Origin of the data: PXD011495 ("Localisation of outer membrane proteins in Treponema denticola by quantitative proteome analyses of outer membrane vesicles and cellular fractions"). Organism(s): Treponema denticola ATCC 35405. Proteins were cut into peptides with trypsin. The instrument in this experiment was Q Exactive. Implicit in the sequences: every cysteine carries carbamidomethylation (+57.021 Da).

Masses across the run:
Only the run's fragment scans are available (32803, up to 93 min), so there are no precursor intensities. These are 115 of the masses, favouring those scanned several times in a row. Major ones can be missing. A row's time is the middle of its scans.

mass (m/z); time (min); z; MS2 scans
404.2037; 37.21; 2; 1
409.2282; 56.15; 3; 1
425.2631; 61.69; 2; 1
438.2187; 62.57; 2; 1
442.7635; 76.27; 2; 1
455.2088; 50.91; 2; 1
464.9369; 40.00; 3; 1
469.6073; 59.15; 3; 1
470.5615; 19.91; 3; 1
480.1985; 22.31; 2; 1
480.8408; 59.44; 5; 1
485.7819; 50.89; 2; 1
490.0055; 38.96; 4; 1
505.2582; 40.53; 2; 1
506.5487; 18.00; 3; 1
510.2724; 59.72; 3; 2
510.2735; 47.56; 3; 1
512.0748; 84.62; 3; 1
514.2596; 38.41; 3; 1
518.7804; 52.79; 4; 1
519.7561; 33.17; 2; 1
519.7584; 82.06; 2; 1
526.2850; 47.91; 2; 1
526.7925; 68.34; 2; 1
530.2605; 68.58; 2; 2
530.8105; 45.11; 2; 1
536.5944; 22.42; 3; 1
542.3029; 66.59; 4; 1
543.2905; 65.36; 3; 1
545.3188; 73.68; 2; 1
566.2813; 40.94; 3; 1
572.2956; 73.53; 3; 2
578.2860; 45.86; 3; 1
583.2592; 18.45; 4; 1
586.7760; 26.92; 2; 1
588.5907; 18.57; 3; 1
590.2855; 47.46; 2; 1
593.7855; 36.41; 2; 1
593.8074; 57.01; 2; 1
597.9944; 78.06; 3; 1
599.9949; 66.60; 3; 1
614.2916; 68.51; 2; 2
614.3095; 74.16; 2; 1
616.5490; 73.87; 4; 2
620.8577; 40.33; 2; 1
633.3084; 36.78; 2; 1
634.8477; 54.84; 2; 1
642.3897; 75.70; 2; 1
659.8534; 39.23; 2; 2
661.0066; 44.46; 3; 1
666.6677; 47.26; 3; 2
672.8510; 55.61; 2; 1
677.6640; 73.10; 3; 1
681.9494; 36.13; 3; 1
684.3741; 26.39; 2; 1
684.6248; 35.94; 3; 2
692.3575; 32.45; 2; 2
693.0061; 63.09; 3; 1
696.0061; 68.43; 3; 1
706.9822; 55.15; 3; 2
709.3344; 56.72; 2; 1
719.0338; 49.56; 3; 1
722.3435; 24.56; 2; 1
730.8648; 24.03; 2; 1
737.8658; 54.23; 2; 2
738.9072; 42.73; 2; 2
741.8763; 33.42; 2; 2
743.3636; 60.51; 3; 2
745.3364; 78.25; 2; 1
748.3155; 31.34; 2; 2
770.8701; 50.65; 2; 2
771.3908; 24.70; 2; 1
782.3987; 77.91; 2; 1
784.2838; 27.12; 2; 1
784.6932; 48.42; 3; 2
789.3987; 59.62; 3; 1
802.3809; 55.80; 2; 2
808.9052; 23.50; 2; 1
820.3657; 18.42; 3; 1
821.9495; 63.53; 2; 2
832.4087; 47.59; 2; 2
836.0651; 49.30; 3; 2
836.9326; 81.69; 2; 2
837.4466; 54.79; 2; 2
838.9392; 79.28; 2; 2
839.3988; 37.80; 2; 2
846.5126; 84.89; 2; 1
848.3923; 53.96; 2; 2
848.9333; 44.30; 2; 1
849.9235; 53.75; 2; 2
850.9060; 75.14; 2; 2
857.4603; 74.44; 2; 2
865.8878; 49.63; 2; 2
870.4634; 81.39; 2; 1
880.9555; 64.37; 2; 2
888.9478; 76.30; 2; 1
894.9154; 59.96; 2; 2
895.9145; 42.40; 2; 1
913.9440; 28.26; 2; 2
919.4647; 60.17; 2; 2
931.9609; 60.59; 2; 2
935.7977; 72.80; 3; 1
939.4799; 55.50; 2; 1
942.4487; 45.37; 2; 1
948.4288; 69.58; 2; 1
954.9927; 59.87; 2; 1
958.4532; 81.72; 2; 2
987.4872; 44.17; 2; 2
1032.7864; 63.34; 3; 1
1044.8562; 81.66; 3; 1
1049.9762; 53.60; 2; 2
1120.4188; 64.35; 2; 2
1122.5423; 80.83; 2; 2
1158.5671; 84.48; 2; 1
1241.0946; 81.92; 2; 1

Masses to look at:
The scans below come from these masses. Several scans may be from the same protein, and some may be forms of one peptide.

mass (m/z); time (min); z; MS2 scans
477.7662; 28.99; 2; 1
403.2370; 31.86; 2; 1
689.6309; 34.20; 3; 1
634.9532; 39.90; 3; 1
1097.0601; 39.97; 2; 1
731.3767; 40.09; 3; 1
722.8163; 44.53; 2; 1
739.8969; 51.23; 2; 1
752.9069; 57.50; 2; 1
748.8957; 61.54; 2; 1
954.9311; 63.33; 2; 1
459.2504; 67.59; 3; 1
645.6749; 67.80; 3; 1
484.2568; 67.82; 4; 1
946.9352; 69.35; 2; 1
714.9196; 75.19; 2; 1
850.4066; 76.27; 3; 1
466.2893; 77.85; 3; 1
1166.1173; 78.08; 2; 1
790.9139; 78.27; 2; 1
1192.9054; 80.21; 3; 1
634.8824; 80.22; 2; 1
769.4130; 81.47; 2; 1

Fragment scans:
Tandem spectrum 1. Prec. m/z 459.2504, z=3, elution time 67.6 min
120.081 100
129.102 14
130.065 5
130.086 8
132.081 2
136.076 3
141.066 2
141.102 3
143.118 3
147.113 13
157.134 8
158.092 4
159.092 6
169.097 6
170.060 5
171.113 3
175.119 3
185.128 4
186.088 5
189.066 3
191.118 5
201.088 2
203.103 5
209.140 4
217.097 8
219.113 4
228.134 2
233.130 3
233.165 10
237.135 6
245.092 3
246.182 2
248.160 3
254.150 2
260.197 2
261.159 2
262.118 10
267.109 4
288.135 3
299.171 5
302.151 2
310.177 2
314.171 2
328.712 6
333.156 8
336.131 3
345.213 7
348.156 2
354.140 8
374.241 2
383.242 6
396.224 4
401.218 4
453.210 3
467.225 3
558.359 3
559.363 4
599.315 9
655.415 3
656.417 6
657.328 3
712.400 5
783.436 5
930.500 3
Proposed sequence: FNAIFALSEHVK 99%
Peak identities:
120.081 100 immonium F
129.102 14 y1-H2O+
130.065 5 unknown
130.086 8 y1-NH3+
132.081 2 unknown
136.076 3 unknown
141.066 2 unknown
141.102 3 unknown
143.118 3 unknown
147.113 13 y1+
157.134 8 int AI-CO
158.092 4 int NA-CO
159.092 6 unknown
169.097 6 unknown
170.060 5 unknown
171.113 3 unknown
175.119 3 unknown
185.128 4 int AI
186.088 5 int NA
189.066 3 unknown
191.118 5 int FA-CO
201.088 2 unknown
203.103 5 unknown
209.140 4 int HV-CO
217.097 8 unknown
219.113 4 int FA
228.134 2 unknown
233.130 3 unknown
233.165 10 int IF-CO
237.135 6 int HV
245.092 3 b2-NH3+
246.182 2 y2+
248.160 3 unknown
254.150 2 unknown
260.197 2 unknown
261.159 2 int IF
262.118 10 b2+
267.109 4 int EH
288.135 3 unknown
299.171 5 int NAI
302.151 2 unknown
310.177 2 unknown
314.171 2 unknown
328.712 6 unknown
333.156 8 b3+
336.131 3 int SEH-H2O
345.213 7 unknown
348.156 2 unknown
354.140 8 int SEH
374.241 2 unknown
383.242 6 y3+
396.224 4 unknown
401.218 4 unknown
453.210 3 int SEHV
467.225 3 int LSEH
558.359 3 unknown
559.363 4 unknown
599.315 9 y5+
655.415 3 unknown
656.417 6 unknown
657.328 3 unknown
712.400 5 y6+
783.436 5 y7+
930.500 3 y8+

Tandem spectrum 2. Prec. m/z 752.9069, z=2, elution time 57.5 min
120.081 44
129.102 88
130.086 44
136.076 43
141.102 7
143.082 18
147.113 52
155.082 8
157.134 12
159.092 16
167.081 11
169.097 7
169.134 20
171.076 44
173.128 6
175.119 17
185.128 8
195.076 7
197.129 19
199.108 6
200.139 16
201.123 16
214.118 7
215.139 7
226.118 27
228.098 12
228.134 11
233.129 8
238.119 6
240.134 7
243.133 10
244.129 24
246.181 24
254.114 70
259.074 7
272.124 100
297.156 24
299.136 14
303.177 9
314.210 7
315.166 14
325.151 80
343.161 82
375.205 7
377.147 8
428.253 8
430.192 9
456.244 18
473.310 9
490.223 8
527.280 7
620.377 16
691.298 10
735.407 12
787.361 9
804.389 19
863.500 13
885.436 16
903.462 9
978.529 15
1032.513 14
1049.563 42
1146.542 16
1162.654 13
Proposed sequence: [Delta:H(2)C(2)]-SGTAIADKDFNLVK 90%
Peak identities:
120.081 44 immonium F
129.102 88 y1-H2O+
130.086 44 y1-NH3+
136.076 43 unknown
141.102 7 unknown
143.082 18 a2+
147.113 52 y1+
155.082 8 unknown
157.134 12 int AI-CO
159.092 16 unknown
167.081 11 unknown
169.097 7 unknown
169.134 20 unknown
171.076 44 b2+
173.128 6 unknown
175.119 17 unknown
185.128 8 int AI
195.076 7 unknown
197.129 19 unknown
199.108 6 unknown
200.139 16 int NL-CO
201.123 16 unknown
214.118 7 unknown
215.139 7 unknown
226.118 27 unknown
228.098 12 unknown
228.134 11 int NL
233.129 8 unknown
238.119 6 unknown
240.134 7 unknown
243.133 10 unknown
244.129 24 a3+
246.181 24 y2+
254.114 70 b3-H2O+
259.074 7 unknown
272.124 100 b3+
297.156 24 unknown
299.136 14 unknown
303.177 9 unknown
314.210 7 unknown
315.166 14 a4+
325.151 80 b4-H2O+
343.161 82 b4+
375.205 7 int FNL
377.147 8 int DFN
428.253 8 a5+
430.192 9 int ADKD
456.244 18 b5+
473.310 9 y4+
490.223 8 unknown
527.280 7 b6+
620.377 16 y5+
691.298 10 unknown
735.407 12 y6+
787.361 9 unknown
804.389 19 unknown
863.500 13 y7+
885.436 16 b9+
903.462 9 unknown
978.529 15 y8+
1032.513 14 unknown
1049.563 42 y9+
1146.542 16 b11+
1162.654 13 y10+

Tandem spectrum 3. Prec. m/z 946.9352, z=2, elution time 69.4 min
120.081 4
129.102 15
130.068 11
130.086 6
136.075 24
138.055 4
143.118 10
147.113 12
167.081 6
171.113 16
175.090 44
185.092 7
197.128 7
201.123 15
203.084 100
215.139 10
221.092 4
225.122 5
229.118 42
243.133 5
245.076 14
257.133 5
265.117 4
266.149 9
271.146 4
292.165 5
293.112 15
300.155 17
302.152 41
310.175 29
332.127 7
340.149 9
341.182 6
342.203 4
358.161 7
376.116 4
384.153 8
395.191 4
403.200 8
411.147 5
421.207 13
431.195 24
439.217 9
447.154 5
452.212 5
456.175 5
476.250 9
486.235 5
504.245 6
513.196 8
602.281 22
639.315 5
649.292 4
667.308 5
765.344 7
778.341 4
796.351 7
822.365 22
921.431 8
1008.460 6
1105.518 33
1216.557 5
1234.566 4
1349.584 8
Proposed sequence: MAVEIDEPSVGYYEYK 99%
Peak identities:
120.081 4 unknown
129.102 15 y1-H2O+
130.068 11 unknown
130.086 6 y1-NH3+
136.075 24 immonium Y
138.055 4 unknown
143.118 10 int AV-CO
147.113 12 y1+
167.081 6 int PS-H2O
171.113 16 int AV
175.090 44 a2+
185.092 7 int PS
197.128 7 unknown
201.123 15 int VE-CO
203.084 100 b2+
215.139 10 int EI-CO
221.092 4 int GY
225.122 5 int EI-H2O
229.118 42 int VE
243.133 5 int EI
245.076 14 int DE
257.133 5 unknown
265.117 4 int YE-CO
266.149 9 unknown
271.146 4 unknown
292.165 5 y2-H2O+
293.112 15 int YE
300.155 17 int AVE
302.152 41 b3+
310.175 29 y2+
332.127 7 unknown
340.149 9 int EID-H2O
341.182 6 int PSVG
342.203 4 int VEI
358.161 7 int EID
376.116 4 unknown
384.153 8 int GYY
395.191 4 unknown
403.200 8 a4+
411.147 5 unknown
421.207 13 y3-H2O+
431.195 24 b4+
439.217 9 y3+
447.154 5 unknown
452.212 5 unknown
456.175 5 int YYE
476.250 9 unknown
486.235 5 unknown
504.245 6 int PSVGY
513.196 8 int GYYE
602.281 22 y4+
639.315 5 unknown
649.292 4 unknown
667.308 5 int PSVGYY
765.344 7 y5+
778.341 4 unknown
796.351 7 unknown
822.365 22 y6+
921.431 8 y7+
1008.460 6 y8+
1105.518 33 y9+
1216.557 5 y10-H2O+
1234.566 4 y10+
1349.584 8 y11+

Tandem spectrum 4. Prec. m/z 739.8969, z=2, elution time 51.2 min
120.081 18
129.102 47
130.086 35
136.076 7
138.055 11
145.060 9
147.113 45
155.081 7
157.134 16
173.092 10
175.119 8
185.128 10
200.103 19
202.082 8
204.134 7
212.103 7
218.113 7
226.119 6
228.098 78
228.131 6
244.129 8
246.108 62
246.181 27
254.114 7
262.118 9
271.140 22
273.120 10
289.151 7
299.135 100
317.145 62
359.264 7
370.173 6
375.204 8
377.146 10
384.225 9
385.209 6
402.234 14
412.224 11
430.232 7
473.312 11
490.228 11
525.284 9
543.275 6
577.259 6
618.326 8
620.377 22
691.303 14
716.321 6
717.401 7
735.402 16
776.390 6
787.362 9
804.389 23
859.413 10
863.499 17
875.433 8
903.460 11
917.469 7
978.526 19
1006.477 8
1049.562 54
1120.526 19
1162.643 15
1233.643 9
Compared with scan 2, the neutral mass is about 26.02 Da lighter. The peaks in common include that scan's y2+, y4+, y5+, y6+, y7+, y8+, y9+ and y10+. Shifted by that mass: scan 2's b2+ to 145.06, b3+ to 246.11, b4+ to 317.15, b5+ to 430.23, b9+ to 859.41.
Proposed sequence: SGTAIADKDFNLVK 99%
Peak identities:
120.081 18 immonium F
129.102 47 y1-H2O+
130.086 35 y1-NH3+
136.076 7 unknown
138.055 11 unknown
145.060 9 b2+
147.113 45 y1+
155.081 7 int TA-H2O
157.134 16 int AI-CO
173.092 10 int TA
175.119 8 unknown
185.128 10 int AI
200.103 19 unknown
202.082 8 unknown
204.134 7 unknown
212.103 7 unknown
218.113 7 a3+
226.119 6 unknown
228.098 78 b3-H2O+
228.131 6 unknown
244.129 8 int DK
246.108 62 b3+
246.181 27 y2+
254.114 7 unknown
262.118 9 int FN
271.140 22 unknown
273.120 10 unknown
289.151 7 a4+
299.135 100 b4-H2O+
317.145 62 b4+
359.264 7 y3+
370.173 6 unknown
375.204 8 int FNL
377.146 10 int DFN
384.225 9 unknown
385.209 6 unknown
402.234 14 a5+
412.224 11 b5-H2O+
430.232 7 b5+
473.312 11 y4+
490.228 11 int DFNL
525.284 9 y9++
543.275 6 unknown
577.259 6 unknown
618.326 8 unknown
620.377 22 y5+
691.303 14 unknown
716.321 6 unknown
717.401 7 y6-H2O+
735.402 16 y6+
776.390 6 unknown
787.362 9 unknown
804.389 23 unknown
859.413 10 b9+
863.499 17 y7+
875.433 8 unknown
903.460 11 unknown
917.469 7 unknown
978.526 19 y8+
1006.477 8 b10+
1049.562 54 y9+
1120.526 19 b11+
1162.643 15 y10+
1233.643 9 unknown

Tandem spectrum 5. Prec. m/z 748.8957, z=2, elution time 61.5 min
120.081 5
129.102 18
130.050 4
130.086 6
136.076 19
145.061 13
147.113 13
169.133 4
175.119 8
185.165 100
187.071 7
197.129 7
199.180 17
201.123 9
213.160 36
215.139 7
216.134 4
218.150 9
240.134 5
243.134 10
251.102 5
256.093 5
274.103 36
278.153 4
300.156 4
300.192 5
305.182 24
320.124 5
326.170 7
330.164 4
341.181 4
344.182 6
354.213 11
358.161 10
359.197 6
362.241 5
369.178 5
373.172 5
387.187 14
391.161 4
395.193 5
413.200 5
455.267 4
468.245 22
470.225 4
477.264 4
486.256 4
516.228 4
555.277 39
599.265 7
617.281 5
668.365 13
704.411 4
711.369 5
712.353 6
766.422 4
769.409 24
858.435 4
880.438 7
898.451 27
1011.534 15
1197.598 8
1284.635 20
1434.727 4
Proposed sequence: VLSGEIETLSYSAK 99%
Peak identities:
120.081 5 unknown
129.102 18 y1-H2O+
130.050 4 unknown
130.086 6 y1-NH3+
136.076 19 immonium Y
145.061 13 int SG
147.113 13 y1+
169.133 4 unknown
175.119 8 unknown
185.165 100 a2+
187.071 7 int GE
197.129 7 int TL-H2O
199.180 17 unknown
201.123 9 y2-NH3+
213.160 36 b2+
215.139 7 int TL
216.134 4 unknown
218.150 9 y2+
240.134 5 unknown
243.134 10 int EI
251.102 5 int SY
256.093 5 int SGE-H2O
274.103 36 int SGE
278.153 4 unknown
300.156 4 int GEI
300.192 5 b3+
305.182 24 y3+
320.124 5 unknown
326.170 7 int IET-H2O
330.164 4 unknown
341.181 4 unknown
344.182 6 int IET
354.213 11 unknown
358.161 10 unknown
359.197 6 unknown
362.241 5 unknown
369.178 5 unknown
373.172 5 unknown
387.187 14 int LSGE
391.161 4 unknown
395.193 5 unknown
413.200 5 unknown
455.267 4 unknown
468.245 22 y4+
470.225 4 unknown
477.264 4 unknown
486.256 4 b5+
516.228 4 unknown
555.277 39 y5+
599.265 7 unknown
617.281 5 unknown
668.365 13 y6+
704.411 4 unknown
711.369 5 unknown
712.353 6 unknown
766.422 4 unknown
769.409 24 y7+
858.435 4 unknown
880.438 7 y8-H2O+
898.451 27 y8+
1011.534 15 y9+
1197.598 8 y11+
1284.635 20 y12+
1434.727 4 unknown

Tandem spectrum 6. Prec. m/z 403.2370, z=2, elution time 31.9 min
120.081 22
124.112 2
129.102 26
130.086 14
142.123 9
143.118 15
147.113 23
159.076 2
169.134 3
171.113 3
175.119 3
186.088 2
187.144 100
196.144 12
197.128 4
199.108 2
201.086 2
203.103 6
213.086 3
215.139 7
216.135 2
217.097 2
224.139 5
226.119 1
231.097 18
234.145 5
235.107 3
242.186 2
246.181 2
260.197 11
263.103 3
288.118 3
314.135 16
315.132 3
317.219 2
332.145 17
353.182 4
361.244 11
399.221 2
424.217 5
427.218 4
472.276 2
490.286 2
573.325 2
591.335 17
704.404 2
Proposed sequence: TITETLK 99%
Peak identities:
120.081 22 unknown
124.112 2 unknown
129.102 26 y1-H2O+
130.086 14 y1-NH3+
142.123 9 unknown
143.118 15 unknown
147.113 23 y1+
159.076 2 unknown
169.134 3 unknown
171.113 3 unknown
175.119 3 unknown
186.088 2 unknown
187.144 100 a2+
196.144 12 unknown
197.128 4 b2-H2O+
199.108 2 unknown
201.086 2 unknown
203.103 6 int TE-CO
213.086 3 int TE-H2O
215.139 7 b2+
216.135 2 unknown
217.097 2 unknown
224.139 5 unknown
226.119 1 unknown
231.097 18 int TE
234.145 5 unknown
235.107 3 unknown
242.186 2 y2-H2O+
246.181 2 unknown
260.197 11 y2+
263.103 3 unknown
288.118 3 unknown
314.135 16 int TET-H2O
315.132 3 unknown
317.219 2 unknown
332.145 17 int TET
353.182 4 unknown
361.244 11 y3+
399.221 2 unknown
424.217 5 unknown
427.218 4 b4-H2O+
472.276 2 y4-H2O+
490.286 2 y4+
573.325 2 y5-H2O+
591.335 17 y5+
704.404 2 unknown

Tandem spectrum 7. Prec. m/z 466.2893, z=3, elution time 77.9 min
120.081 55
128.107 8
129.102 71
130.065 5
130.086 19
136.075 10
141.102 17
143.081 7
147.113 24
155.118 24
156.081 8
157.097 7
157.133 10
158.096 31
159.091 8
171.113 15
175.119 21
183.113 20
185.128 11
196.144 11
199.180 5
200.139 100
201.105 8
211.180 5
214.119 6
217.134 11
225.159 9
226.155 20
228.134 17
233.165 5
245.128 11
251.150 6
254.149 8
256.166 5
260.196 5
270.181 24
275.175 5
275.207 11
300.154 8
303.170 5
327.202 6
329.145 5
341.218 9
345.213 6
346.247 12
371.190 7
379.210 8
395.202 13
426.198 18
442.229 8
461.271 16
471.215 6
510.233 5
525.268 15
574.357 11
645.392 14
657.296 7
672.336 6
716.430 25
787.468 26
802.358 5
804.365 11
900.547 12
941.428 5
Proposed sequence: NIIGVLAAAIDAKK 99%
Peak identities:
120.081 55 unknown
128.107 8 unknown
129.102 71 y1-H2O+
130.065 5 unknown
130.086 19 y1-NH3+
136.075 10 unknown
141.102 17 unknown
143.081 7 unknown
147.113 24 y1+
155.118 24 unknown
156.081 8 unknown
157.097 7 unknown
157.133 10 unknown
158.096 31 unknown
159.091 8 unknown
171.113 15 unknown
175.119 21 unknown
183.113 20 unknown
185.128 11 unknown
196.144 11 unknown
199.180 5 unknown
200.139 100 a2+
201.105 8 unknown
211.180 5 unknown
214.119 6 int AAA
217.134 11 unknown
225.159 9 unknown
226.155 20 unknown
228.134 17 b2+
233.165 5 unknown
245.128 11 unknown
251.150 6 unknown
254.149 8 unknown
256.166 5 int LAA
260.196 5 unknown
270.181 24 int IGV
275.175 5 unknown
275.207 11 y2+
300.154 8 int AID
303.170 5 unknown
327.202 6 int LAAA
329.145 5 unknown
341.218 9 b3+
345.213 6 unknown
346.247 12 y3+
371.190 7 int AAID
379.210 8 unknown
395.202 13 unknown
426.198 18 unknown
442.229 8 unknown
461.271 16 y4+
471.215 6 unknown
510.233 5 unknown
525.268 15 unknown
574.357 11 y5+
645.392 14 y6+
657.296 7 unknown
672.336 6 unknown
716.430 25 y7+
787.468 26 y8+
802.358 5 unknown
804.365 11 unknown
900.547 12 y9+
941.428 5 unknown

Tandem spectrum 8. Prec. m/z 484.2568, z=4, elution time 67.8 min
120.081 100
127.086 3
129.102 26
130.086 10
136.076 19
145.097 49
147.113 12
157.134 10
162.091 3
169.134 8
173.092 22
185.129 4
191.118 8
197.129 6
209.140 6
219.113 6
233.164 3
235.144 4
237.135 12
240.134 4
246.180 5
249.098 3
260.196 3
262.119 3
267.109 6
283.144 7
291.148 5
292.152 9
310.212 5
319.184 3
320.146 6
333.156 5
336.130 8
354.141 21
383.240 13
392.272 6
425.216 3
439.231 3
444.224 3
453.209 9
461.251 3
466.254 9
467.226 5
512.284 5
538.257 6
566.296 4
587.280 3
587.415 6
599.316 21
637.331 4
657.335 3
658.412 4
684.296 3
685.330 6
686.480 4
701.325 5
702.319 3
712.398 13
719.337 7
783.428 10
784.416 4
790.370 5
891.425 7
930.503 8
Against scan 1, this peptide measures about 558.27 Da heavier. The peaks in common include scan 1's y1+, y2+, y3+, y5+, y6+, y7+ and y8+. Shifted by that mass: that scan's b3+ to 891.43 (b8+ here).
Proposed sequence: TAEEKFNAIFALSEHVK 99%
Peak identities:
120.081 100 immonium F
127.086 3 unknown
129.102 26 y1-H2O+
130.086 10 y1-NH3+
136.076 19 unknown
145.097 49 a2+
147.113 12 y1+
157.134 10 int AI-CO
162.091 3 unknown
169.134 8 unknown
173.092 22 b2+
185.129 4 int AI
191.118 8 int FA-CO
197.129 6 unknown
209.140 6 int HV-CO
219.113 6 int FA
233.164 3 unknown
235.144 4 unknown
237.135 12 int HV
240.134 4 unknown
246.180 5 y2+
249.098 3 int EH-H2O
260.196 3 unknown
262.119 3 int FN
267.109 6 int EH
283.144 7 unknown
291.148 5 unknown
292.152 9 unknown
310.212 5 unknown
319.184 3 unknown
320.146 6 unknown
333.156 5 int FNA
336.130 8 int SEH-H2O
354.141 21 int SEH
383.240 13 y3+
392.272 6 unknown
425.216 3 unknown
439.231 3 unknown
444.224 3 unknown
453.209 9 int SEHV
461.251 3 int KFNA
466.254 9 unknown
467.226 5 int LSEH
512.284 5 y4+
538.257 6 unknown
566.296 4 unknown
587.280 3 unknown
587.415 6 unknown
599.316 21 y5+
637.331 4 unknown
657.335 3 unknown
658.412 4 unknown
684.296 3 unknown
685.330 6 unknown
686.480 4 unknown
701.325 5 unknown
702.319 3 unknown
712.398 13 y6+
719.337 7 unknown
783.428 10 y7+
784.416 4 unknown
790.370 5 unknown
891.425 7 b8+
930.503 8 y8+

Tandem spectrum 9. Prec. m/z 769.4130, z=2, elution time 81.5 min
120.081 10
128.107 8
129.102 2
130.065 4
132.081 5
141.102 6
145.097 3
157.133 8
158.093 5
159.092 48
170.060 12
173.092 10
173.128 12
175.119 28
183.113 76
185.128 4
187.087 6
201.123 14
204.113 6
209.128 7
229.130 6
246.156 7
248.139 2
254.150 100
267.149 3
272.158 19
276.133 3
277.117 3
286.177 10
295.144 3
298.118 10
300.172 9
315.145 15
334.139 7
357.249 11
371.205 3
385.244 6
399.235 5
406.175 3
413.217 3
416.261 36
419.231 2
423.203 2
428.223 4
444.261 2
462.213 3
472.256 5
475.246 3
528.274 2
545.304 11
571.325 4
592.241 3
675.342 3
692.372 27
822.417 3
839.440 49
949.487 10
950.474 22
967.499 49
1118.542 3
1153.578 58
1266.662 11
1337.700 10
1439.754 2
Proposed sequence: VTALWQFFEGLAR 99%
Peak identities:
120.081 10 immonium F
128.107 8 unknown
129.102 2 unknown
130.065 4 unknown
132.081 5 unknown
141.102 6 unknown
145.097 3 int TA-CO
157.133 8 int AL-CO
158.093 5 y1-NH3+
159.092 48 immonium W
170.060 12 unknown
173.092 10 int TA
173.128 12 a2+
175.119 28 y1+
183.113 76 b2-H2O+
185.128 4 int AL
187.087 6 unknown
201.123 14 b2+
204.113 6 unknown
209.128 7 unknown
229.130 6 y2-NH3+
246.156 7 y2+
248.139 2 int QF-CO
254.150 100 b3-H2O+
267.149 3 int FF-CO
272.158 19 b3+
276.133 3 int QF
277.117 3 int FE
286.177 10 int TAL
295.144 3 int FF
298.118 10 unknown
300.172 9 int LW
315.145 15 int WQ
334.139 7 int FEG
357.249 11 a4+
371.205 3 int ALW
385.244 6 b4+
399.235 5 y4-NH3+
406.175 3 unknown
413.217 3 unknown
416.261 36 y4+
419.231 2 unknown
423.203 2 int QFF
428.223 4 unknown
444.261 2 unknown
462.213 3 int WQF
472.256 5 int TALW
475.246 3 y8-H2O++
528.274 2 y5-NH3+
545.304 11 y5+
571.325 4 b5+
592.241 3 unknown
675.342 3 y6-NH3+
692.372 27 y6+
822.417 3 y7-NH3+
839.440 49 y7+
949.487 10 y8-H2O+
950.474 22 y8-NH3+
967.499 49 y8+
1118.542 3 unknown
1153.578 58 y9+
1266.662 11 y10+
1337.700 10 y11+
1439.754 2 unknown

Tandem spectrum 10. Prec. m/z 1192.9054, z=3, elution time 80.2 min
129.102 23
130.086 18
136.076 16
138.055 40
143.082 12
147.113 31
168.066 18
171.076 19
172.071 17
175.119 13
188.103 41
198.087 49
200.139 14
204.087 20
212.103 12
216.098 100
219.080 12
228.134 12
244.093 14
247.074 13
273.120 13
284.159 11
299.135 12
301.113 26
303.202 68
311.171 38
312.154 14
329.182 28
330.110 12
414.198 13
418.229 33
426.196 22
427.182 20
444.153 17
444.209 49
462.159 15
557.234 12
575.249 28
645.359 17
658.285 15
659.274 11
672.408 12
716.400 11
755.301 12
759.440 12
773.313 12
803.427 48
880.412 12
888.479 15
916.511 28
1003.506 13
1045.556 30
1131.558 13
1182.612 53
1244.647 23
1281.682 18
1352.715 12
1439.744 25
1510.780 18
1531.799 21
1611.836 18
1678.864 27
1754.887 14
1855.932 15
Proposed sequence: NTIDMTNIGNELASNM[Oxidation]TETASAVHQ[Deamidated]ISANIDGVK 90%
Peak identities:
129.102 23 y1-H2O+
130.086 18 y1-NH3+
136.076 16 unknown
138.055 40 unknown
143.082 12 unknown
147.113 31 y1+
168.066 18 unknown
171.076 19 unknown
172.071 17 int GN
175.119 13 unknown
188.103 41 a2+
198.087 49 b2-H2O+
200.139 14 int NI-CO
204.087 20 unknown
212.103 12 unknown
216.098 100 b2+
219.080 12 int DM-CO
228.134 12 int NI
244.093 14 int NE
247.074 13 int DM
273.120 13 int ASN
284.159 11 unknown
299.135 12 unknown
301.113 26 int GNE
303.202 68 y3+
311.171 38 b3-H2O+
312.154 14 b3-NH3+
329.182 28 b3+
330.110 12 unknown
414.198 13 int IGNE
418.229 33 y4+
426.196 22 b4-H2O+
427.182 20 b4-NH3+
444.153 17 unknown
444.209 49 b4+
462.159 15 unknown
557.234 12 b5-H2O+
575.249 28 b5+
645.359 17 y6+
658.285 15 b6-H2O+
659.274 11 b6-NH3+
672.408 12 unknown
716.400 11 y7+
755.301 12 unknown
759.440 12 unknown
773.313 12 b7-NH3+
803.427 48 y8+
880.412 12 unknown
888.479 15 unknown
916.511 28 y9+
1003.506 13 unknown
1045.556 30 y10+
1131.558 13 unknown
1182.612 53 y11+
1244.647 23 unknown
1281.682 18 y12+
1352.715 12 y13+
1439.744 25 y14+
1510.780 18 y15+
1531.799 21 unknown
1611.836 18 y16+
1678.864 27 unknown
1754.887 14 unknown
1855.932 15 unknown

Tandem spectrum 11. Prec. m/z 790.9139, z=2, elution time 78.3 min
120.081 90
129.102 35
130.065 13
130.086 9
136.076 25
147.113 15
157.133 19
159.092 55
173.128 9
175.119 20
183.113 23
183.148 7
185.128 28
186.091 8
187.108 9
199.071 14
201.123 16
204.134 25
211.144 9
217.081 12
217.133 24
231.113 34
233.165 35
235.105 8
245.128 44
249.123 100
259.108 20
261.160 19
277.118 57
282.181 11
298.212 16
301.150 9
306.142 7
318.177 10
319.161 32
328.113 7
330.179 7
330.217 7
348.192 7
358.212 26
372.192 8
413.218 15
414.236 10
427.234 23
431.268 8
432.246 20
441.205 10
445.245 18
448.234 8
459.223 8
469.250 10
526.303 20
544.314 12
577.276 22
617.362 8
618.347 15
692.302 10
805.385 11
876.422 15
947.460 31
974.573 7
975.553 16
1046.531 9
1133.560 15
Proposed sequence: EFLSEPFISVIN[Deamidated]GK 95%
Peak identities:
120.081 90 immonium F
129.102 35 y1-H2O+
130.065 13 unknown
130.086 9 y1-NH3+
136.076 25 unknown
147.113 15 y1+
157.133 19 unknown
159.092 55 unknown
173.128 9 unknown
175.119 20 unknown
183.113 23 unknown
183.148 7 unknown
185.128 28 unknown
186.091 8 unknown
187.108 9 y2-NH3+
199.071 14 unknown
201.123 16 unknown
204.134 25 y2+
211.144 9 unknown
217.081 12 unknown
217.133 24 unknown
231.113 34 unknown
233.165 35 unknown
235.105 8 unknown
245.128 44 unknown
249.123 100 a2+
259.108 20 b2-H2O+
261.160 19 unknown
277.118 57 b2+
282.181 11 unknown
298.212 16 unknown
301.150 9 y3-H2O+
306.142 7 unknown
318.177 10 unknown
319.161 32 y3+
328.113 7 unknown
330.179 7 int FLS-H2O
330.217 7 unknown
348.192 7 int FLS
358.212 26 int PFI
372.192 8 b3-H2O+
413.218 15 unknown
414.236 10 y4-H2O+
427.234 23 unknown
431.268 8 unknown
432.246 20 y4+
441.205 10 unknown
445.245 18 int PFIS
448.234 8 unknown
459.223 8 b4-H2O+
469.250 10 unknown
526.303 20 unknown
544.314 12 int PFISV
577.276 22 unknown
617.362 8 unknown
618.347 15 y6+
692.302 10 unknown
805.385 11 unknown
876.422 15 unknown
947.460 31 unknown
974.573 7 unknown
975.553 16 y9+
1046.531 9 unknown
1133.560 15 unknown

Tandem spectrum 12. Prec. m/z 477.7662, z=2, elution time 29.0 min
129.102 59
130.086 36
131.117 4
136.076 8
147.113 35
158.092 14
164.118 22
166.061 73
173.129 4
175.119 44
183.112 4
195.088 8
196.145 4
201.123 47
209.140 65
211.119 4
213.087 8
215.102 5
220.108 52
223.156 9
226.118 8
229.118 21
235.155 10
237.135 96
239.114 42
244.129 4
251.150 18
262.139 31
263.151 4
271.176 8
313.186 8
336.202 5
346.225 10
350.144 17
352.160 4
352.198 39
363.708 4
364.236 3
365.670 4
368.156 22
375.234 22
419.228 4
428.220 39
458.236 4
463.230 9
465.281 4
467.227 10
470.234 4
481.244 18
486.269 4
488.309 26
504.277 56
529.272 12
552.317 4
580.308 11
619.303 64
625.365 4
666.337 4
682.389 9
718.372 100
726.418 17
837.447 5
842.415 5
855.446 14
Proposed sequence: VETHLIDK 99%
Peak identities:
129.102 59 y1-H2O+
130.086 36 y1-NH3+
131.117 4 unknown
136.076 8 unknown
147.113 35 y1+
158.092 14 unknown
164.118 22 unknown
166.061 73 unknown
173.129 4 unknown
175.119 44 unknown
183.112 4 unknown
195.088 8 unknown
196.145 4 unknown
201.123 47 a2+
209.140 65 unknown
211.119 4 unknown
213.087 8 unknown
215.102 5 unknown
220.108 52 unknown
223.156 9 unknown
226.118 8 unknown
229.118 21 b2+
235.155 10 unknown
237.135 96 unknown
239.114 42 unknown
244.129 4 y2-H2O+
251.150 18 unknown
262.139 31 y2+
263.151 4 unknown
271.176 8 unknown
313.186 8 y5++
336.202 5 unknown
346.225 10 unknown
350.144 17 int ETH-H2O
352.160 4 unknown
352.198 39 int THL
363.708 4 y6++
364.236 3 int HLI
365.670 4 unknown
368.156 22 int ETH
375.234 22 unknown
419.228 4 y7-H2O++
428.220 39 unknown
458.236 4 unknown
463.230 9 unknown
465.281 4 int THLI
467.227 10 b4+
470.234 4 unknown
481.244 18 unknown
486.269 4 unknown
488.309 26 y4+
504.277 56 unknown
529.272 12 unknown
552.317 4 a5+
580.308 11 b5+
619.303 64 unknown
625.365 4 y5+
666.337 4 unknown
682.389 9 unknown
718.372 100 unknown
726.418 17 y6+
837.447 5 y7-H2O+
842.415 5 unknown
855.446 14 unknown

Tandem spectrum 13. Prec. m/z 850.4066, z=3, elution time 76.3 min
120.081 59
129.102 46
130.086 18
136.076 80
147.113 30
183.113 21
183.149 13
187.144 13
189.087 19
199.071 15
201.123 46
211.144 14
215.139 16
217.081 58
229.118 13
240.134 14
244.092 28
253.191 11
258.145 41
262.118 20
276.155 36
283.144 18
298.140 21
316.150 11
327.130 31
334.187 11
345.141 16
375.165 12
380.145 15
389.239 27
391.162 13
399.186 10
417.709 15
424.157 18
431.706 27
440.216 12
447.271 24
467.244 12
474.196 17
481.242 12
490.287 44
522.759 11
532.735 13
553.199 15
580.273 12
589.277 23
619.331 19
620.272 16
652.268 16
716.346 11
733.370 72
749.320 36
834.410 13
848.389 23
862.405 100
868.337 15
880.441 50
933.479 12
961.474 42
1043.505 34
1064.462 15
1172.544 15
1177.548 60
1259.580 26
Proposed sequence: LPVHGNDEVTDLSEYFNETIEK 99%
Peak identities:
120.081 59 immonium F
129.102 46 y1-H2O+
130.086 18 y1-NH3+
136.076 80 immonium Y
147.113 30 y1+
183.113 21 int VT-H2O
183.149 13 a2+
187.144 13 int TI-CO
189.087 19 int TD-CO
199.071 15 int TD-H2O
201.123 46 int VT
211.144 14 b2+
215.139 16 int TI
217.081 58 int TD
229.118 13 int EV
240.134 14 unknown
244.092 28 int NE
253.191 11 unknown
258.145 41 y2-H2O+
262.118 20 int FN
276.155 36 y2+
283.144 18 unknown
298.140 21 int VTD-H2O
316.150 11 int VTD
327.130 31 int NET-H2O
334.187 11 int PVH
345.141 16 int NET
375.165 12 unknown
380.145 15 int SEY
389.239 27 y3+
391.162 13 int FNE
399.186 10 unknown
417.709 15 unknown
424.157 18 int HGND
431.706 27 b8++
440.216 12 unknown
447.271 24 b4+
467.244 12 unknown
474.196 17 unknown
481.242 12 b9++
490.287 44 y4+
522.759 11 b10-H2O++
532.735 13 unknown
553.199 15 unknown
580.273 12 b11-H2O++
589.277 23 b11++
619.331 19 y5+
620.272 16 unknown
652.268 16 unknown
716.346 11 unknown
733.370 72 b7+
749.320 36 unknown
834.410 13 a8+
848.389 23 unknown
862.405 100 b8+
868.337 15 unknown
880.441 50 y7+
933.479 12 a9+
961.474 42 b9+
1043.505 34 y8+
1064.462 15 unknown
1172.544 15 y9+
1177.548 60 b11+
1259.580 26 y10+

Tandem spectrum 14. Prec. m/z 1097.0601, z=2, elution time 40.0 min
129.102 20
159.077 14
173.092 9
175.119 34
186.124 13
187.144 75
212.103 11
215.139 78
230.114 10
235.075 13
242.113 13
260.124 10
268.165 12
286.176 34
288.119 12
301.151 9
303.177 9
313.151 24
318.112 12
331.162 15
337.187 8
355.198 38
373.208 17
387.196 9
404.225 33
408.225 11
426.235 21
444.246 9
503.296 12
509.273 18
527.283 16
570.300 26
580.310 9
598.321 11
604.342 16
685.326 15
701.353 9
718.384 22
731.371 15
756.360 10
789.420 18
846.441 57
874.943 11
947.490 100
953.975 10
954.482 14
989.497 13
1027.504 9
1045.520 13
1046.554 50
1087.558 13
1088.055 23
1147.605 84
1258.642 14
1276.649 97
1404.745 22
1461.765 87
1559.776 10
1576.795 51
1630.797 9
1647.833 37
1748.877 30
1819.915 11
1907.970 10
Proposed sequence: TLASATADGKETVTGANTVTQR selected as M+1 99%
Peak identities:
129.102 20 unknown
159.077 14 int AS
173.092 9 int AT
175.119 34 y1+
186.124 13 int GK
187.144 75 a2+
212.103 11 int TQ-H2O
215.139 78 b2+
230.114 10 int TQ
235.075 13 unknown
242.113 13 int SAT-H2O
260.124 10 int SAT
268.165 12 b3-H2O+
286.176 34 b3+
288.119 12 int TAD
301.151 9 int DGK
303.177 9 y2+
313.151 24 unknown
318.112 12 unknown
331.162 15 int ASAT
337.187 8 unknown
355.198 38 b4-H2O+
373.208 17 b4+
387.196 9 y3-NH3+
404.225 33 y3+
408.225 11 unknown
426.235 21 b5-H2O+
444.246 9 b5+
503.296 12 y4+
509.273 18 unknown
527.283 16 b6-H2O+
570.300 26 unknown
580.310 9 unknown
598.321 11 b7-H2O+
604.342 16 y5+
685.326 15 unknown
701.353 9 y6-NH3+
718.384 22 y6+
731.371 15 unknown
756.360 10 unknown
789.420 18 y7+
846.441 57 y8+
874.943 11 y17++
947.490 100 y9+
953.975 10 y19++
954.482 14 y19++ isotope
989.497 13 y20++
1027.504 9 b11-H2O+
1045.520 13 b11+
1046.554 50 y10+
1087.558 13 prec-H2O++
1088.055 23 prec-NH3++
1147.605 84 y11+
1258.642 14 y12-H2O+
1276.649 97 y12+
1404.745 22 y13+
1461.765 87 y14+
1559.776 10 y15-NH3+
1576.795 51 y15+
1630.797 9 y16-NH3+
1647.833 37 y16+
1748.877 30 y17+
1819.915 11 y18+
1907.970 10 unknown

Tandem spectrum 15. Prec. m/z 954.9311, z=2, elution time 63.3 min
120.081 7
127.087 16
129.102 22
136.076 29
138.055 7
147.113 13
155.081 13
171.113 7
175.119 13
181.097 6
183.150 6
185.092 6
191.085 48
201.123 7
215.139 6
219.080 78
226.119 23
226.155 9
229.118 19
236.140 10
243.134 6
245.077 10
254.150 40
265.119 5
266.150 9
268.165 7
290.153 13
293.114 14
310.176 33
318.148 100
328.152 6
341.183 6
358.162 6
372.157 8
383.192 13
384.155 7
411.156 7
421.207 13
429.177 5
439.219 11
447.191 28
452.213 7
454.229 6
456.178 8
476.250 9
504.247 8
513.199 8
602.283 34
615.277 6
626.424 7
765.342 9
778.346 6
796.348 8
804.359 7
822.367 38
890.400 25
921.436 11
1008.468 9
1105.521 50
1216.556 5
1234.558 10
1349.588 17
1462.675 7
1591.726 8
Relative to scan 3, this peptide measures about 15.99 Da heavier. Recurring here: scan 3's y4+, y5+, y6+, y7+, y8+, y9+, y10+ and y11+. Shifted by that mass: that scan's b2+ to 219.08, b3+ to 318.15, b4+ to 447.19.
Proposed sequence: M[Oxidation]AVEIDEPSVGYYEYK 99%
Peak identities:
120.081 7 unknown
127.087 16 unknown
129.102 22 y1-H2O+
136.076 29 immonium Y
138.055 7 unknown
147.113 13 y1+
155.081 13 b2-CH4SO+
171.113 7 int AV
175.119 13 unknown
181.097 6 unknown
183.150 6 unknown
185.092 6 int PS
191.085 48 a2+
201.123 7 int VE-CO
215.139 6 int EI-CO
219.080 78 b2+
226.119 23 unknown
226.155 9 unknown
229.118 19 int VE
236.140 10 unknown
243.134 6 int EI
245.077 10 int DE
254.150 40 b3-CH4SO+
265.119 5 int YE-CO
266.150 9 unknown
268.165 7 unknown
290.153 13 a3+
293.114 14 int YE
310.176 33 y2+
318.148 100 b3+
328.152 6 unknown
341.183 6 int PSVG
358.162 6 int EID
372.157 8 unknown
383.192 13 b4-CH4SO+
384.155 7 int GYY
411.156 7 unknown
421.207 13 y3-H2O+
429.177 5 b4-H2O+
439.219 11 y3+
447.191 28 b4+
452.213 7 unknown
454.229 6 unknown
456.178 8 int YYE
476.250 9 unknown
504.247 8 int PSVGY
513.199 8 int GYYE
602.283 34 y4+
615.277 6 unknown
626.424 7 unknown
765.342 9 y5+
778.346 6 unknown
796.348 8 unknown
804.359 7 unknown
822.367 38 y6+
890.400 25 unknown
921.436 11 y7+
1008.468 9 y8+
1105.521 50 y9+
1216.556 5 y10-H2O+
1234.558 10 y10+
1349.588 17 y11+
1462.675 7 y12+
1591.726 8 y13+

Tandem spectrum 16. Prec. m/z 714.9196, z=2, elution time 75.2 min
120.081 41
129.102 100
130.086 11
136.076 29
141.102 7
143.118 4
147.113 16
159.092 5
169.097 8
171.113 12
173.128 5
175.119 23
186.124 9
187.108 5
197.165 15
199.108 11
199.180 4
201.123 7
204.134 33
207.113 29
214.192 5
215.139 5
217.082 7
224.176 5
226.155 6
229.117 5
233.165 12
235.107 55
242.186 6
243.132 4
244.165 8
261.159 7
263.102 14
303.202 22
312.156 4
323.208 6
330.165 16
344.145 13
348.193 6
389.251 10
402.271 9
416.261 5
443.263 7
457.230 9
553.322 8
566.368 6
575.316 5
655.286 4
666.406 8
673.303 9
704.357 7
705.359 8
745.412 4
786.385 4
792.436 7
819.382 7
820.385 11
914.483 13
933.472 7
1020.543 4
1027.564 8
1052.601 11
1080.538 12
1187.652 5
Proposed sequence: KISELIDDIVVGK 99%
Peak identities:
120.081 41 unknown
129.102 100 y1-H2O+
130.086 11 y1-NH3+
136.076 29 unknown
141.102 7 unknown
143.118 4 unknown
147.113 16 y1+
159.092 5 unknown
169.097 8 unknown
171.113 12 unknown
173.128 5 unknown
175.119 23 unknown
186.124 9 y2-H2O+
187.108 5 y2-NH3+
197.165 15 unknown
199.108 11 unknown
199.180 4 unknown
201.123 7 unknown
204.134 33 y2+
207.113 29 unknown
214.192 5 a2+
215.139 5 unknown
217.082 7 unknown
224.176 5 b2-H2O+
226.155 6 unknown
229.117 5 unknown
233.165 12 unknown
235.107 55 unknown
242.186 6 b2+
243.132 4 unknown
244.165 8 unknown
261.159 7 unknown
263.102 14 unknown
303.202 22 y3+
312.156 4 unknown
323.208 6 unknown
330.165 16 unknown
344.145 13 unknown
348.193 6 unknown
389.251 10 unknown
402.271 9 y4+
416.261 5 unknown
443.263 7 unknown
457.230 9 unknown
553.322 8 unknown
566.368 6 unknown
575.316 5 unknown
655.286 4 unknown
666.406 8 unknown
673.303 9 unknown
704.357 7 unknown
705.359 8 unknown
745.412 4 y7+
786.385 4 unknown
792.436 7 unknown
819.382 7 unknown
820.385 11 unknown
914.483 13 b8+
933.472 7 unknown
1020.543 4 unknown
1027.564 8 b9+
1052.601 11 unknown
1080.538 12 unknown
1187.652 5 y11+
Probably mixed in: AYIFIDEADITR (2+, m/z 713.86): y1+ at 175.12 | b2+ at 235.11 | b3+ at 348.19 | y3+ at 389.25 | y5+ at 575.32 | y6+ at 704.36 | y7+ at 819.38

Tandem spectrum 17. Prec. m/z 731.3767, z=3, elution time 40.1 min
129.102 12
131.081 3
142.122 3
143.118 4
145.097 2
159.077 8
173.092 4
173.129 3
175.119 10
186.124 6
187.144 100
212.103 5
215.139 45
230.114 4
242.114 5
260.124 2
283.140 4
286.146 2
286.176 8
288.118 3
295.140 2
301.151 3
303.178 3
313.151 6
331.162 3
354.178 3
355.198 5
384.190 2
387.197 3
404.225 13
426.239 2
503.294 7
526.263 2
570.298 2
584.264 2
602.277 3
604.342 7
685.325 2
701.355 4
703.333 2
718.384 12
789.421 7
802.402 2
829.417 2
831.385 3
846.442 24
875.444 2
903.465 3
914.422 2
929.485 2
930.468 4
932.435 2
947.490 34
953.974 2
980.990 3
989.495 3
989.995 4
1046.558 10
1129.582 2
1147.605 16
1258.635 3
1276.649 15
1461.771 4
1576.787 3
Proposed sequence: TLASATADGKETVTGANTVTQR 99%
Peak identities:
129.102 12 unknown
131.081 3 int AS-CO
142.122 3 unknown
143.118 4 unknown
145.097 2 int AT-CO
159.077 8 int AS
173.092 4 int AT
173.129 3 unknown
175.119 10 y1+
186.124 6 int GK
187.144 100 a2+
212.103 5 int TQ-H2O
215.139 45 b2+
230.114 4 int TQ
242.114 5 int SAT-H2O
260.124 2 int SAT
283.140 4 unknown
286.146 2 unknown
286.176 8 b3+
288.118 3 int TAD
295.140 2 unknown
301.151 3 int DGK
303.178 3 y2+
313.151 6 unknown
331.162 3 int ASAT
354.178 3 unknown
355.198 5 b4-H2O+
384.190 2 unknown
387.197 3 y3-NH3+
404.225 13 y3+
426.239 2 b5-H2O+
503.294 7 y4+
526.263 2 unknown
570.298 2 unknown
584.264 2 unknown
602.277 3 unknown
604.342 7 y5+
685.325 2 unknown
701.355 4 y6-NH3+
703.333 2 unknown
718.384 12 y6+
789.421 7 y7+
802.402 2 unknown
829.417 2 y8-NH3+
831.385 3 unknown
846.442 24 y8+
875.444 2 unknown
903.465 3 unknown
914.422 2 unknown
929.485 2 y9-H2O+
930.468 4 y9-NH3+
932.435 2 unknown
947.490 34 y9+
953.974 2 y19++
980.990 3 y20-NH3++
989.495 3 y20++
989.995 4 y20++ isotope
1046.558 10 y10+
1129.582 2 unknown
1147.605 16 y11+
1258.635 3 y12-H2O+
1276.649 15 y12+
1461.771 4 y14+
1576.787 3 y15+

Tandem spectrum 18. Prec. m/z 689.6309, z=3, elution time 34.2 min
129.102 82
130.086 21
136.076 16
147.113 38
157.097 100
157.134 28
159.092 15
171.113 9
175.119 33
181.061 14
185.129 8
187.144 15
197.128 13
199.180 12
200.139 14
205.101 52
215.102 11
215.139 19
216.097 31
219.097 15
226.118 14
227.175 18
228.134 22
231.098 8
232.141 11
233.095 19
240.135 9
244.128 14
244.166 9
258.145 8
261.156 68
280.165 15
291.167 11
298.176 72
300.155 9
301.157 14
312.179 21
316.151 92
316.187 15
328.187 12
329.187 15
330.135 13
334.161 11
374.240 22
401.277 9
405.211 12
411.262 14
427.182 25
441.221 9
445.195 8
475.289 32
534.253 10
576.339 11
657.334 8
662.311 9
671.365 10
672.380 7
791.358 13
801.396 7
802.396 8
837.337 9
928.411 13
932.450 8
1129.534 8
Proposed sequence: TMSQNLM[Oxidation]NAMHEQENGSK selected as M+1 50%; TMSQNLMNAM[Oxidation]HEQENGSK selected as M+1 40%
Peak identities (top candidate):
129.102 82 y1-H2O+
130.086 21 y1-NH3+
136.076 16 unknown
147.113 38 y1+
157.097 100 unknown
157.134 28 unknown
159.092 15 unknown
171.113 9 unknown
175.119 33 unknown
181.061 14 unknown
185.129 8 unknown
187.144 15 unknown
197.128 13 unknown
199.180 12 unknown
200.139 14 unknown
205.101 52 a2+
215.102 11 unknown
215.139 19 unknown
216.097 31 unknown
219.097 15 unknown
226.118 14 unknown
227.175 18 unknown
228.134 22 unknown
231.098 8 unknown
232.141 11 unknown
233.095 19 b2+
240.135 9 unknown
244.128 14 unknown
244.166 9 unknown
258.145 8 unknown
261.156 68 unknown
280.165 15 unknown
291.167 11 y3+
298.176 72 unknown
300.155 9 unknown
301.157 14 unknown
312.179 21 unknown
316.151 92 unknown
316.187 15 unknown
328.187 12 unknown
329.187 15 unknown
330.135 13 unknown
334.161 11 unknown
374.240 22 unknown
401.277 9 unknown
405.211 12 y4+
411.262 14 unknown
427.182 25 unknown
441.221 9 unknown
445.195 8 unknown
475.289 32 unknown
534.253 10 y5+
576.339 11 unknown
657.334 8 unknown
662.311 9 y6+
671.365 10 unknown
672.380 7 unknown
791.358 13 y7+
801.396 7 unknown
802.396 8 unknown
837.337 9 unknown
928.411 13 y8+
932.450 8 unknown
1129.534 8 unknown

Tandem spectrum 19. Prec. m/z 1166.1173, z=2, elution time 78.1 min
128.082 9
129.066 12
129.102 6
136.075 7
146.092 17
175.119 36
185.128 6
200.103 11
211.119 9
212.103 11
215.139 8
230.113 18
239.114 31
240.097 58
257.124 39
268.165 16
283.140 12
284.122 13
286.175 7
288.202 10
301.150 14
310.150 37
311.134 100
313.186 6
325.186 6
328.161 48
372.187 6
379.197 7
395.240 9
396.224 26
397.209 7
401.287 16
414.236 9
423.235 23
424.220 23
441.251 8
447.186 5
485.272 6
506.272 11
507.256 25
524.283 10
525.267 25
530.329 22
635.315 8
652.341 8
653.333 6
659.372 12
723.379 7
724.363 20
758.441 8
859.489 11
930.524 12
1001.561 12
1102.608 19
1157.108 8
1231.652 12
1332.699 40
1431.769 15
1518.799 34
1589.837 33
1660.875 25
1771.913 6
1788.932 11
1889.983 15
Proposed sequence: QQALTQAASVTETAATVEEIIR selected as M+1 99%
Peak identities:
128.082 9 unknown
129.066 12 unknown
129.102 6 unknown
136.075 7 unknown
146.092 17 unknown
175.119 36 y1+
185.128 6 int AL
200.103 11 int QA
211.119 9 unknown
212.103 11 int TQ-H2O
215.139 8 int LT
230.113 18 int TQ
239.114 31 b2-H2O+
240.097 58 b2-NH3+
257.124 39 b2+
268.165 16 int ALT-H2O
283.140 12 int TQA-H2O
284.122 13 unknown
286.175 7 int ALT
288.202 10 y2+
301.150 14 int TQA
310.150 37 b3-H2O+
311.134 100 b3-NH3+
313.186 6 int QAL
325.186 6 unknown
328.161 48 b3+
372.187 6 int TQAA
379.197 7 unknown
395.240 9 unknown
396.224 26 unknown
397.209 7 unknown
401.287 16 y3+
414.236 9 int QALT
423.235 23 b4-H2O+
424.220 23 b4-NH3+
441.251 8 unknown
447.186 5 unknown
485.272 6 unknown
506.272 11 unknown
507.256 25 unknown
524.283 10 b5-H2O+
525.267 25 b5-NH3+
530.329 22 y4+
635.315 8 unknown
652.341 8 b6-H2O+
653.333 6 unknown
659.372 12 y5+
723.379 7 b7-H2O+
724.363 20 b7-NH3+
758.441 8 y6+
859.489 11 y7+
930.524 12 y8+
1001.561 12 y9+
1102.608 19 y10+
1157.108 8 prec-NH3++
1231.652 12 y11+
1332.699 40 y12+
1431.769 15 y13+
1518.799 34 y14+
1589.837 33 y15+
1660.875 25 y16+
1771.913 6 y17-NH3+
1788.932 11 y17+
1889.983 15 y18+

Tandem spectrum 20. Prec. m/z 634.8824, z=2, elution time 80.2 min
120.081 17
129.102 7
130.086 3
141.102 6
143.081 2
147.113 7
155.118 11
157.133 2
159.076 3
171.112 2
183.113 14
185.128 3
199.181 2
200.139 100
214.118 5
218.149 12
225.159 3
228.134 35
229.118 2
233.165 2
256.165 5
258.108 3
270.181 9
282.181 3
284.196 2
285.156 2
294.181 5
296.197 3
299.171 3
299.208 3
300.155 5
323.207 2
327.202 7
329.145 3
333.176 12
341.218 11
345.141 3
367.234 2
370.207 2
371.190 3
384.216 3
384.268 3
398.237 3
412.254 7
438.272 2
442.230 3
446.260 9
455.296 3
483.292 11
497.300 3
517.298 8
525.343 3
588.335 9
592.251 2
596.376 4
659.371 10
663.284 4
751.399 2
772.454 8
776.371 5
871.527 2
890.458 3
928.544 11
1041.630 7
Compared with scan 7, this peptide measures about 128.10 Da lighter. Recurring here: scan 7's b2+, b3+ and y1+. Shifted by that mass: that scan's y3+ to 218.15 (y2+ here), y4+ to 333.18 (y3+ here), y5+ to 446.26 (y4+ here), y6+ to 517.30 (y5+ here), y7+ to 588.34 (y6+ here).
Proposed sequence: NIIGVLAAAIDAK 99%
Peak identities:
120.081 17 unknown
129.102 7 y1-H2O+
130.086 3 y1-NH3+
141.102 6 unknown
143.081 2 int AA
147.113 7 y1+
155.118 11 unknown
157.133 2 int LA-CO
159.076 3 unknown
171.112 2 int IG
183.113 14 unknown
185.128 3 int LA
199.181 2 unknown
200.139 100 a2+
214.118 5 int AAA
218.149 12 y2+
225.159 3 unknown
228.134 35 b2+
229.118 2 int ID
233.165 2 unknown
256.165 5 int LAA
258.108 3 unknown
270.181 9 int IGV
282.181 3 unknown
284.196 2 int IIG
285.156 2 unknown
294.181 5 unknown
296.197 3 unknown
299.171 3 unknown
299.208 3 unknown
300.155 5 int AID
323.207 2 b3-H2O+
327.202 7 int LAAA
329.145 3 unknown
333.176 12 y3+
341.218 11 b3+
345.141 3 unknown
367.234 2 unknown
370.207 2 unknown
371.190 3 int AAID
384.216 3 unknown
384.268 3 unknown
398.237 3 b4+
412.254 7 unknown
438.272 2 unknown
442.230 3 unknown
446.260 9 y4+
455.296 3 unknown
483.292 11 unknown
497.300 3 unknown
517.298 8 y5+
525.343 3 unknown
588.335 9 y6+
592.251 2 unknown
596.376 4 unknown
659.371 10 y7+
663.284 4 unknown
751.399 2 unknown
772.454 8 y8+
776.371 5 unknown
871.527 2 y9+
890.458 3 unknown
928.544 11 y10+
1041.630 7 y11+

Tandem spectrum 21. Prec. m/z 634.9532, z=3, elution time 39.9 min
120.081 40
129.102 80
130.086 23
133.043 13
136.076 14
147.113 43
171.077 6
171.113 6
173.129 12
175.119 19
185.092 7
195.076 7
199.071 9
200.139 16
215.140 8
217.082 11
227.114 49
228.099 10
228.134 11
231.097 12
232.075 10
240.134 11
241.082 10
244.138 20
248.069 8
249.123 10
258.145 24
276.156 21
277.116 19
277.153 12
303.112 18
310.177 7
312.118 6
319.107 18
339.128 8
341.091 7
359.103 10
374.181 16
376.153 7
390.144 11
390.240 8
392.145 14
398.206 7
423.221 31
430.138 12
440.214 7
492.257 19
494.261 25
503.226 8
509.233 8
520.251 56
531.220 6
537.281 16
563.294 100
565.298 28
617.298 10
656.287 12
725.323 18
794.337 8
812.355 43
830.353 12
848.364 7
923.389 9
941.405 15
Proposed sequence: EEAKTDSSLESCAAFEK selected as M+1 99%
Peak identities:
120.081 40 immonium F
129.102 80 y1-H2O+
130.086 23 y1-NH3+
133.043 13 immonium C(cam)
136.076 14 unknown
147.113 43 y1+
171.077 6 unknown
171.113 6 unknown
173.129 12 unknown
175.119 19 unknown
185.092 7 unknown
195.076 7 unknown
199.071 9 unknown
200.139 16 unknown
215.140 8 unknown
217.082 11 unknown
227.114 49 unknown
228.099 10 unknown
228.134 11 unknown
231.097 12 a2+
232.075 10 unknown
240.134 11 unknown
241.082 10 b2-H2O+
244.138 20 unknown
248.069 8 unknown
249.123 10 unknown
258.145 24 y2-H2O+
276.156 21 y2+
277.116 19 unknown
277.153 12 unknown
303.112 18 int CAA
310.177 7 unknown
312.118 6 b3-H2O+
319.107 18 int SCA
339.128 8 unknown
341.091 7 unknown
359.103 10 unknown
374.181 16 unknown
376.153 7 unknown
390.144 11 int SCAA
390.240 8 unknown
392.145 14 unknown
398.206 7 unknown
423.221 31 y3+
430.138 12 unknown
440.214 7 b4-H2O+
492.257 19 unknown
494.261 25 y4+
503.226 8 unknown
509.233 8 unknown
520.251 56 unknown
531.220 6 unknown
537.281 16 unknown
563.294 100 unknown
565.298 28 y5+
617.298 10 unknown
656.287 12 b6-H2O+
725.323 18 y6+
794.337 8 unknown
812.355 43 y7+
830.353 12 b8-H2O+
848.364 7 b8+
923.389 9 y8-H2O+
941.405 15 y8+

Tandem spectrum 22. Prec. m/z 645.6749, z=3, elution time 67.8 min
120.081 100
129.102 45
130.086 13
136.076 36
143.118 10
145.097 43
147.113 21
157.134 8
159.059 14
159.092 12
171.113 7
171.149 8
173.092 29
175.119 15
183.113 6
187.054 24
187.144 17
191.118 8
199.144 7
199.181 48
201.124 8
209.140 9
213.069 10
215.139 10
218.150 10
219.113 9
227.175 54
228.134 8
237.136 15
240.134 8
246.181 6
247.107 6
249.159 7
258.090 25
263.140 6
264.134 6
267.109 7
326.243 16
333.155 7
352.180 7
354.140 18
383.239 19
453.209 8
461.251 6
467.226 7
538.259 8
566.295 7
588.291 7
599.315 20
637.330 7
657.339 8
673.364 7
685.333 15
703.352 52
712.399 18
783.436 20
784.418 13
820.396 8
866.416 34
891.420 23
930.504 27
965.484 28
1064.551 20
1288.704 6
Proposed sequence: TAEEKFNAIFALSEHVK selected as M+1 99%
Peak identities:
120.081 100 immonium F
129.102 45 y1-H2O+
130.086 13 y1-NH3+
136.076 36 unknown
143.118 10 unknown
145.097 43 a2+
147.113 21 y1+
157.134 8 unknown
159.059 14 unknown
159.092 12 unknown
171.113 7 unknown
171.149 8 unknown
173.092 29 b2+
175.119 15 unknown
183.113 6 unknown
187.054 24 unknown
187.144 17 unknown
191.118 8 unknown
199.144 7 unknown
199.181 48 unknown
201.124 8 unknown
209.140 9 unknown
213.069 10 unknown
215.139 10 unknown
218.150 10 unknown
219.113 9 unknown
227.175 54 unknown
228.134 8 unknown
237.136 15 unknown
240.134 8 unknown
246.181 6 y2+
247.107 6 unknown
249.159 7 unknown
258.090 25 unknown
263.140 6 unknown
264.134 6 unknown
267.109 7 unknown
326.243 16 unknown
333.155 7 int FNA
352.180 7 unknown
354.140 18 int SEH
383.239 19 y3+
453.209 8 int SEHV
461.251 6 int KFNA
467.226 7 int LSEH
538.259 8 unknown
566.295 7 unknown
588.291 7 unknown
599.315 20 y5+
637.330 7 unknown
657.339 8 unknown
673.364 7 unknown
685.333 15 unknown
703.352 52 b13-NH3++
712.399 18 y6+
783.436 20 y7+
784.418 13 unknown
820.396 8 unknown
866.416 34 unknown
891.420 23 b8+
930.504 27 y8+
965.484 28 unknown
1064.551 20 unknown
1288.704 6 unknown

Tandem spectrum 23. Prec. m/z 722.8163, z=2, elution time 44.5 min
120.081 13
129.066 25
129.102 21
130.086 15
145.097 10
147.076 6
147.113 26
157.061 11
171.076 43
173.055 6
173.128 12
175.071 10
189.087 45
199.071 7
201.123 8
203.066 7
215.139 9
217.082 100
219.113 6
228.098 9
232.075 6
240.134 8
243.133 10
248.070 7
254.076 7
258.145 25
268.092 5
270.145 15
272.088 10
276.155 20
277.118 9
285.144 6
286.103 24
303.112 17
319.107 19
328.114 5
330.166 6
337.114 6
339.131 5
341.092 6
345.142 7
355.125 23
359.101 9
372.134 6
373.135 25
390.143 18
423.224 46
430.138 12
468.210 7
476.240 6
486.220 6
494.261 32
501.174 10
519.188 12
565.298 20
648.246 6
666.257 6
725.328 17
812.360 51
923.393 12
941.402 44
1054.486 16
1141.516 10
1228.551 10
Proposed sequence: TDSSLESCAAFEK 99%
Peak identities:
120.081 13 immonium F
129.066 25 unknown
129.102 21 y1-H2O+
130.086 15 y1-NH3+
145.097 10 unknown
147.076 6 int SS-CO
147.113 26 y1+
157.061 11 int SS-H2O
171.076 43 unknown
173.055 6 unknown
173.128 12 int SL-CO
175.071 10 int SS
189.087 45 a2+
199.071 7 b2-H2O+
201.123 8 int SL
203.066 7 int DS
215.139 9 int LE-CO
217.082 100 b2+
219.113 6 int AF
228.098 9 unknown
232.075 6 int CA
240.134 8 unknown
243.133 10 int LE
248.070 7 int SC
254.076 7 unknown
258.145 25 y2-H2O+
268.092 5 unknown
270.145 15 unknown
272.088 10 unknown
276.155 20 y2+
277.118 9 int FE
285.144 6 unknown
286.103 24 b3-H2O+
303.112 17 int CAA
319.107 19 int SCA
328.114 5 unknown
330.166 6 int SLE
337.114 6 unknown
339.131 5 unknown
341.092 6 unknown
345.142 7 unknown
355.125 23 unknown
359.101 9 unknown
372.134 6 unknown
373.135 25 b4-H2O+
390.143 18 int SCAA
423.224 46 y3+
430.138 12 unknown
468.210 7 unknown
476.240 6 unknown
486.220 6 b5-H2O+
494.261 32 y4+
501.174 10 unknown
519.188 12 unknown
565.298 20 y5+
648.246 6 unknown
666.257 6 unknown
725.328 17 y6+
812.360 51 y7+
923.393 12 y8-H2O+
941.402 44 y8+
1054.486 16 y9+
1141.516 10 y10+
1228.551 10 y11+

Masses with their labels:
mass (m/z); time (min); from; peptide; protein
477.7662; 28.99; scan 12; VETHLIDK; Methyl-accepting chemotaxis protein (Q73JZ0)
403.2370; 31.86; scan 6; TITETLK; Methyl-accepting chemotaxis protein (Q73JZ0)
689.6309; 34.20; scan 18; TMSQNLM[Oxidation]NAMHEQENGSK selected as M+1 (site uncertain); Methyl-accepting chemotaxis protein (Q73JZ0)
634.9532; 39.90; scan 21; EEAKTDSSLESCAAFEK selected as M+1; Methyl-accepting chemotaxis protein (Q73JZ0)
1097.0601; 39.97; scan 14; TLASATADGKETVTGANTVTQR selected as M+1; Methyl-accepting chemotaxis protein (Q73JZ0)
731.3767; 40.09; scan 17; TLASATADGKETVTGANTVTQR; Methyl-accepting chemotaxis protein (Q73JZ0)
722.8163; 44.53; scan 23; TDSSLESCAAFEK; Methyl-accepting chemotaxis protein (Q73JZ0)
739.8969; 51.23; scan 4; SGTAIADKDFNLVK; Methyl-accepting chemotaxis protein (Q73JZ0)
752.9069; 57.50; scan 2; [Delta:H(2)C(2)]-SGTAIADKDFNLVK; Methyl-accepting chemotaxis protein (Q73JZ0)
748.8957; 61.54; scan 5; VLSGEIETLSYSAK; Methyl-accepting chemotaxis protein (Q73JZ0)
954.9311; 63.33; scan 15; M[Oxidation]AVEIDEPSVGYYEYK; Methyl-accepting chemotaxis protein (Q73JZ0)
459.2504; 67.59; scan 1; FNAIFALSEHVK; Methyl-accepting chemotaxis protein (Q73JZ0)
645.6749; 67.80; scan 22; TAEEKFNAIFALSEHVK selected as M+1; Methyl-accepting chemotaxis protein (Q73JZ0)
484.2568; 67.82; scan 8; TAEEKFNAIFALSEHVK; Methyl-accepting chemotaxis protein (Q73JZ0)
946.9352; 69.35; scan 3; MAVEIDEPSVGYYEYK; Methyl-accepting chemotaxis protein (Q73JZ0)
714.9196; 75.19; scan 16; KISELIDDIVVGK; Methyl-accepting chemotaxis protein (Q73JZ0)
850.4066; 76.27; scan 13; LPVHGNDEVTDLSEYFNETIEK; Methyl-accepting chemotaxis protein (Q73JZ0)
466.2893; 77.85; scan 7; NIIGVLAAAIDAKK; Methyl-accepting chemotaxis protein (Q73JZ0)
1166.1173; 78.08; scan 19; QQALTQAASVTETAATVEEIIR selected as M+1; Methyl-accepting chemotaxis protein (Q73JZ0)
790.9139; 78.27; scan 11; EFLSEPFISVIN[Deamidated]GK; Methyl-accepting chemotaxis protein (Q73JZ0)
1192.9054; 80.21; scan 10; NTIDMTNIGNELASNM[Oxidation]TETASAVHQ[Deamidated]ISANIDGVK; Methyl-accepting chemotaxis protein (Q73JZ0)
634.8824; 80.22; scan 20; NIIGVLAAAIDAK; Methyl-accepting chemotaxis protein (Q73JZ0)
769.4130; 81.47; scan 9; VTALWQFFEGLAR; Methyl-accepting chemotaxis protein (Q73JZ0)

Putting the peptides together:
- Scans 1, 2, 3, 4, 5, 6, 7, 8, 9, 10, 11, 12, 13, 14, 15, 16, 17, 18, 19, 20, 21, 22 and 23: 19 peptides of Methyl-accepting chemotaxis protein (TDE_2549, Q73JZ0). These scans cover residues 44-51, 63-75, 139-152, 167-192, 202-215, 222-254, 339-360, 371-426, 472-493 and 556-611 of its 699 residues.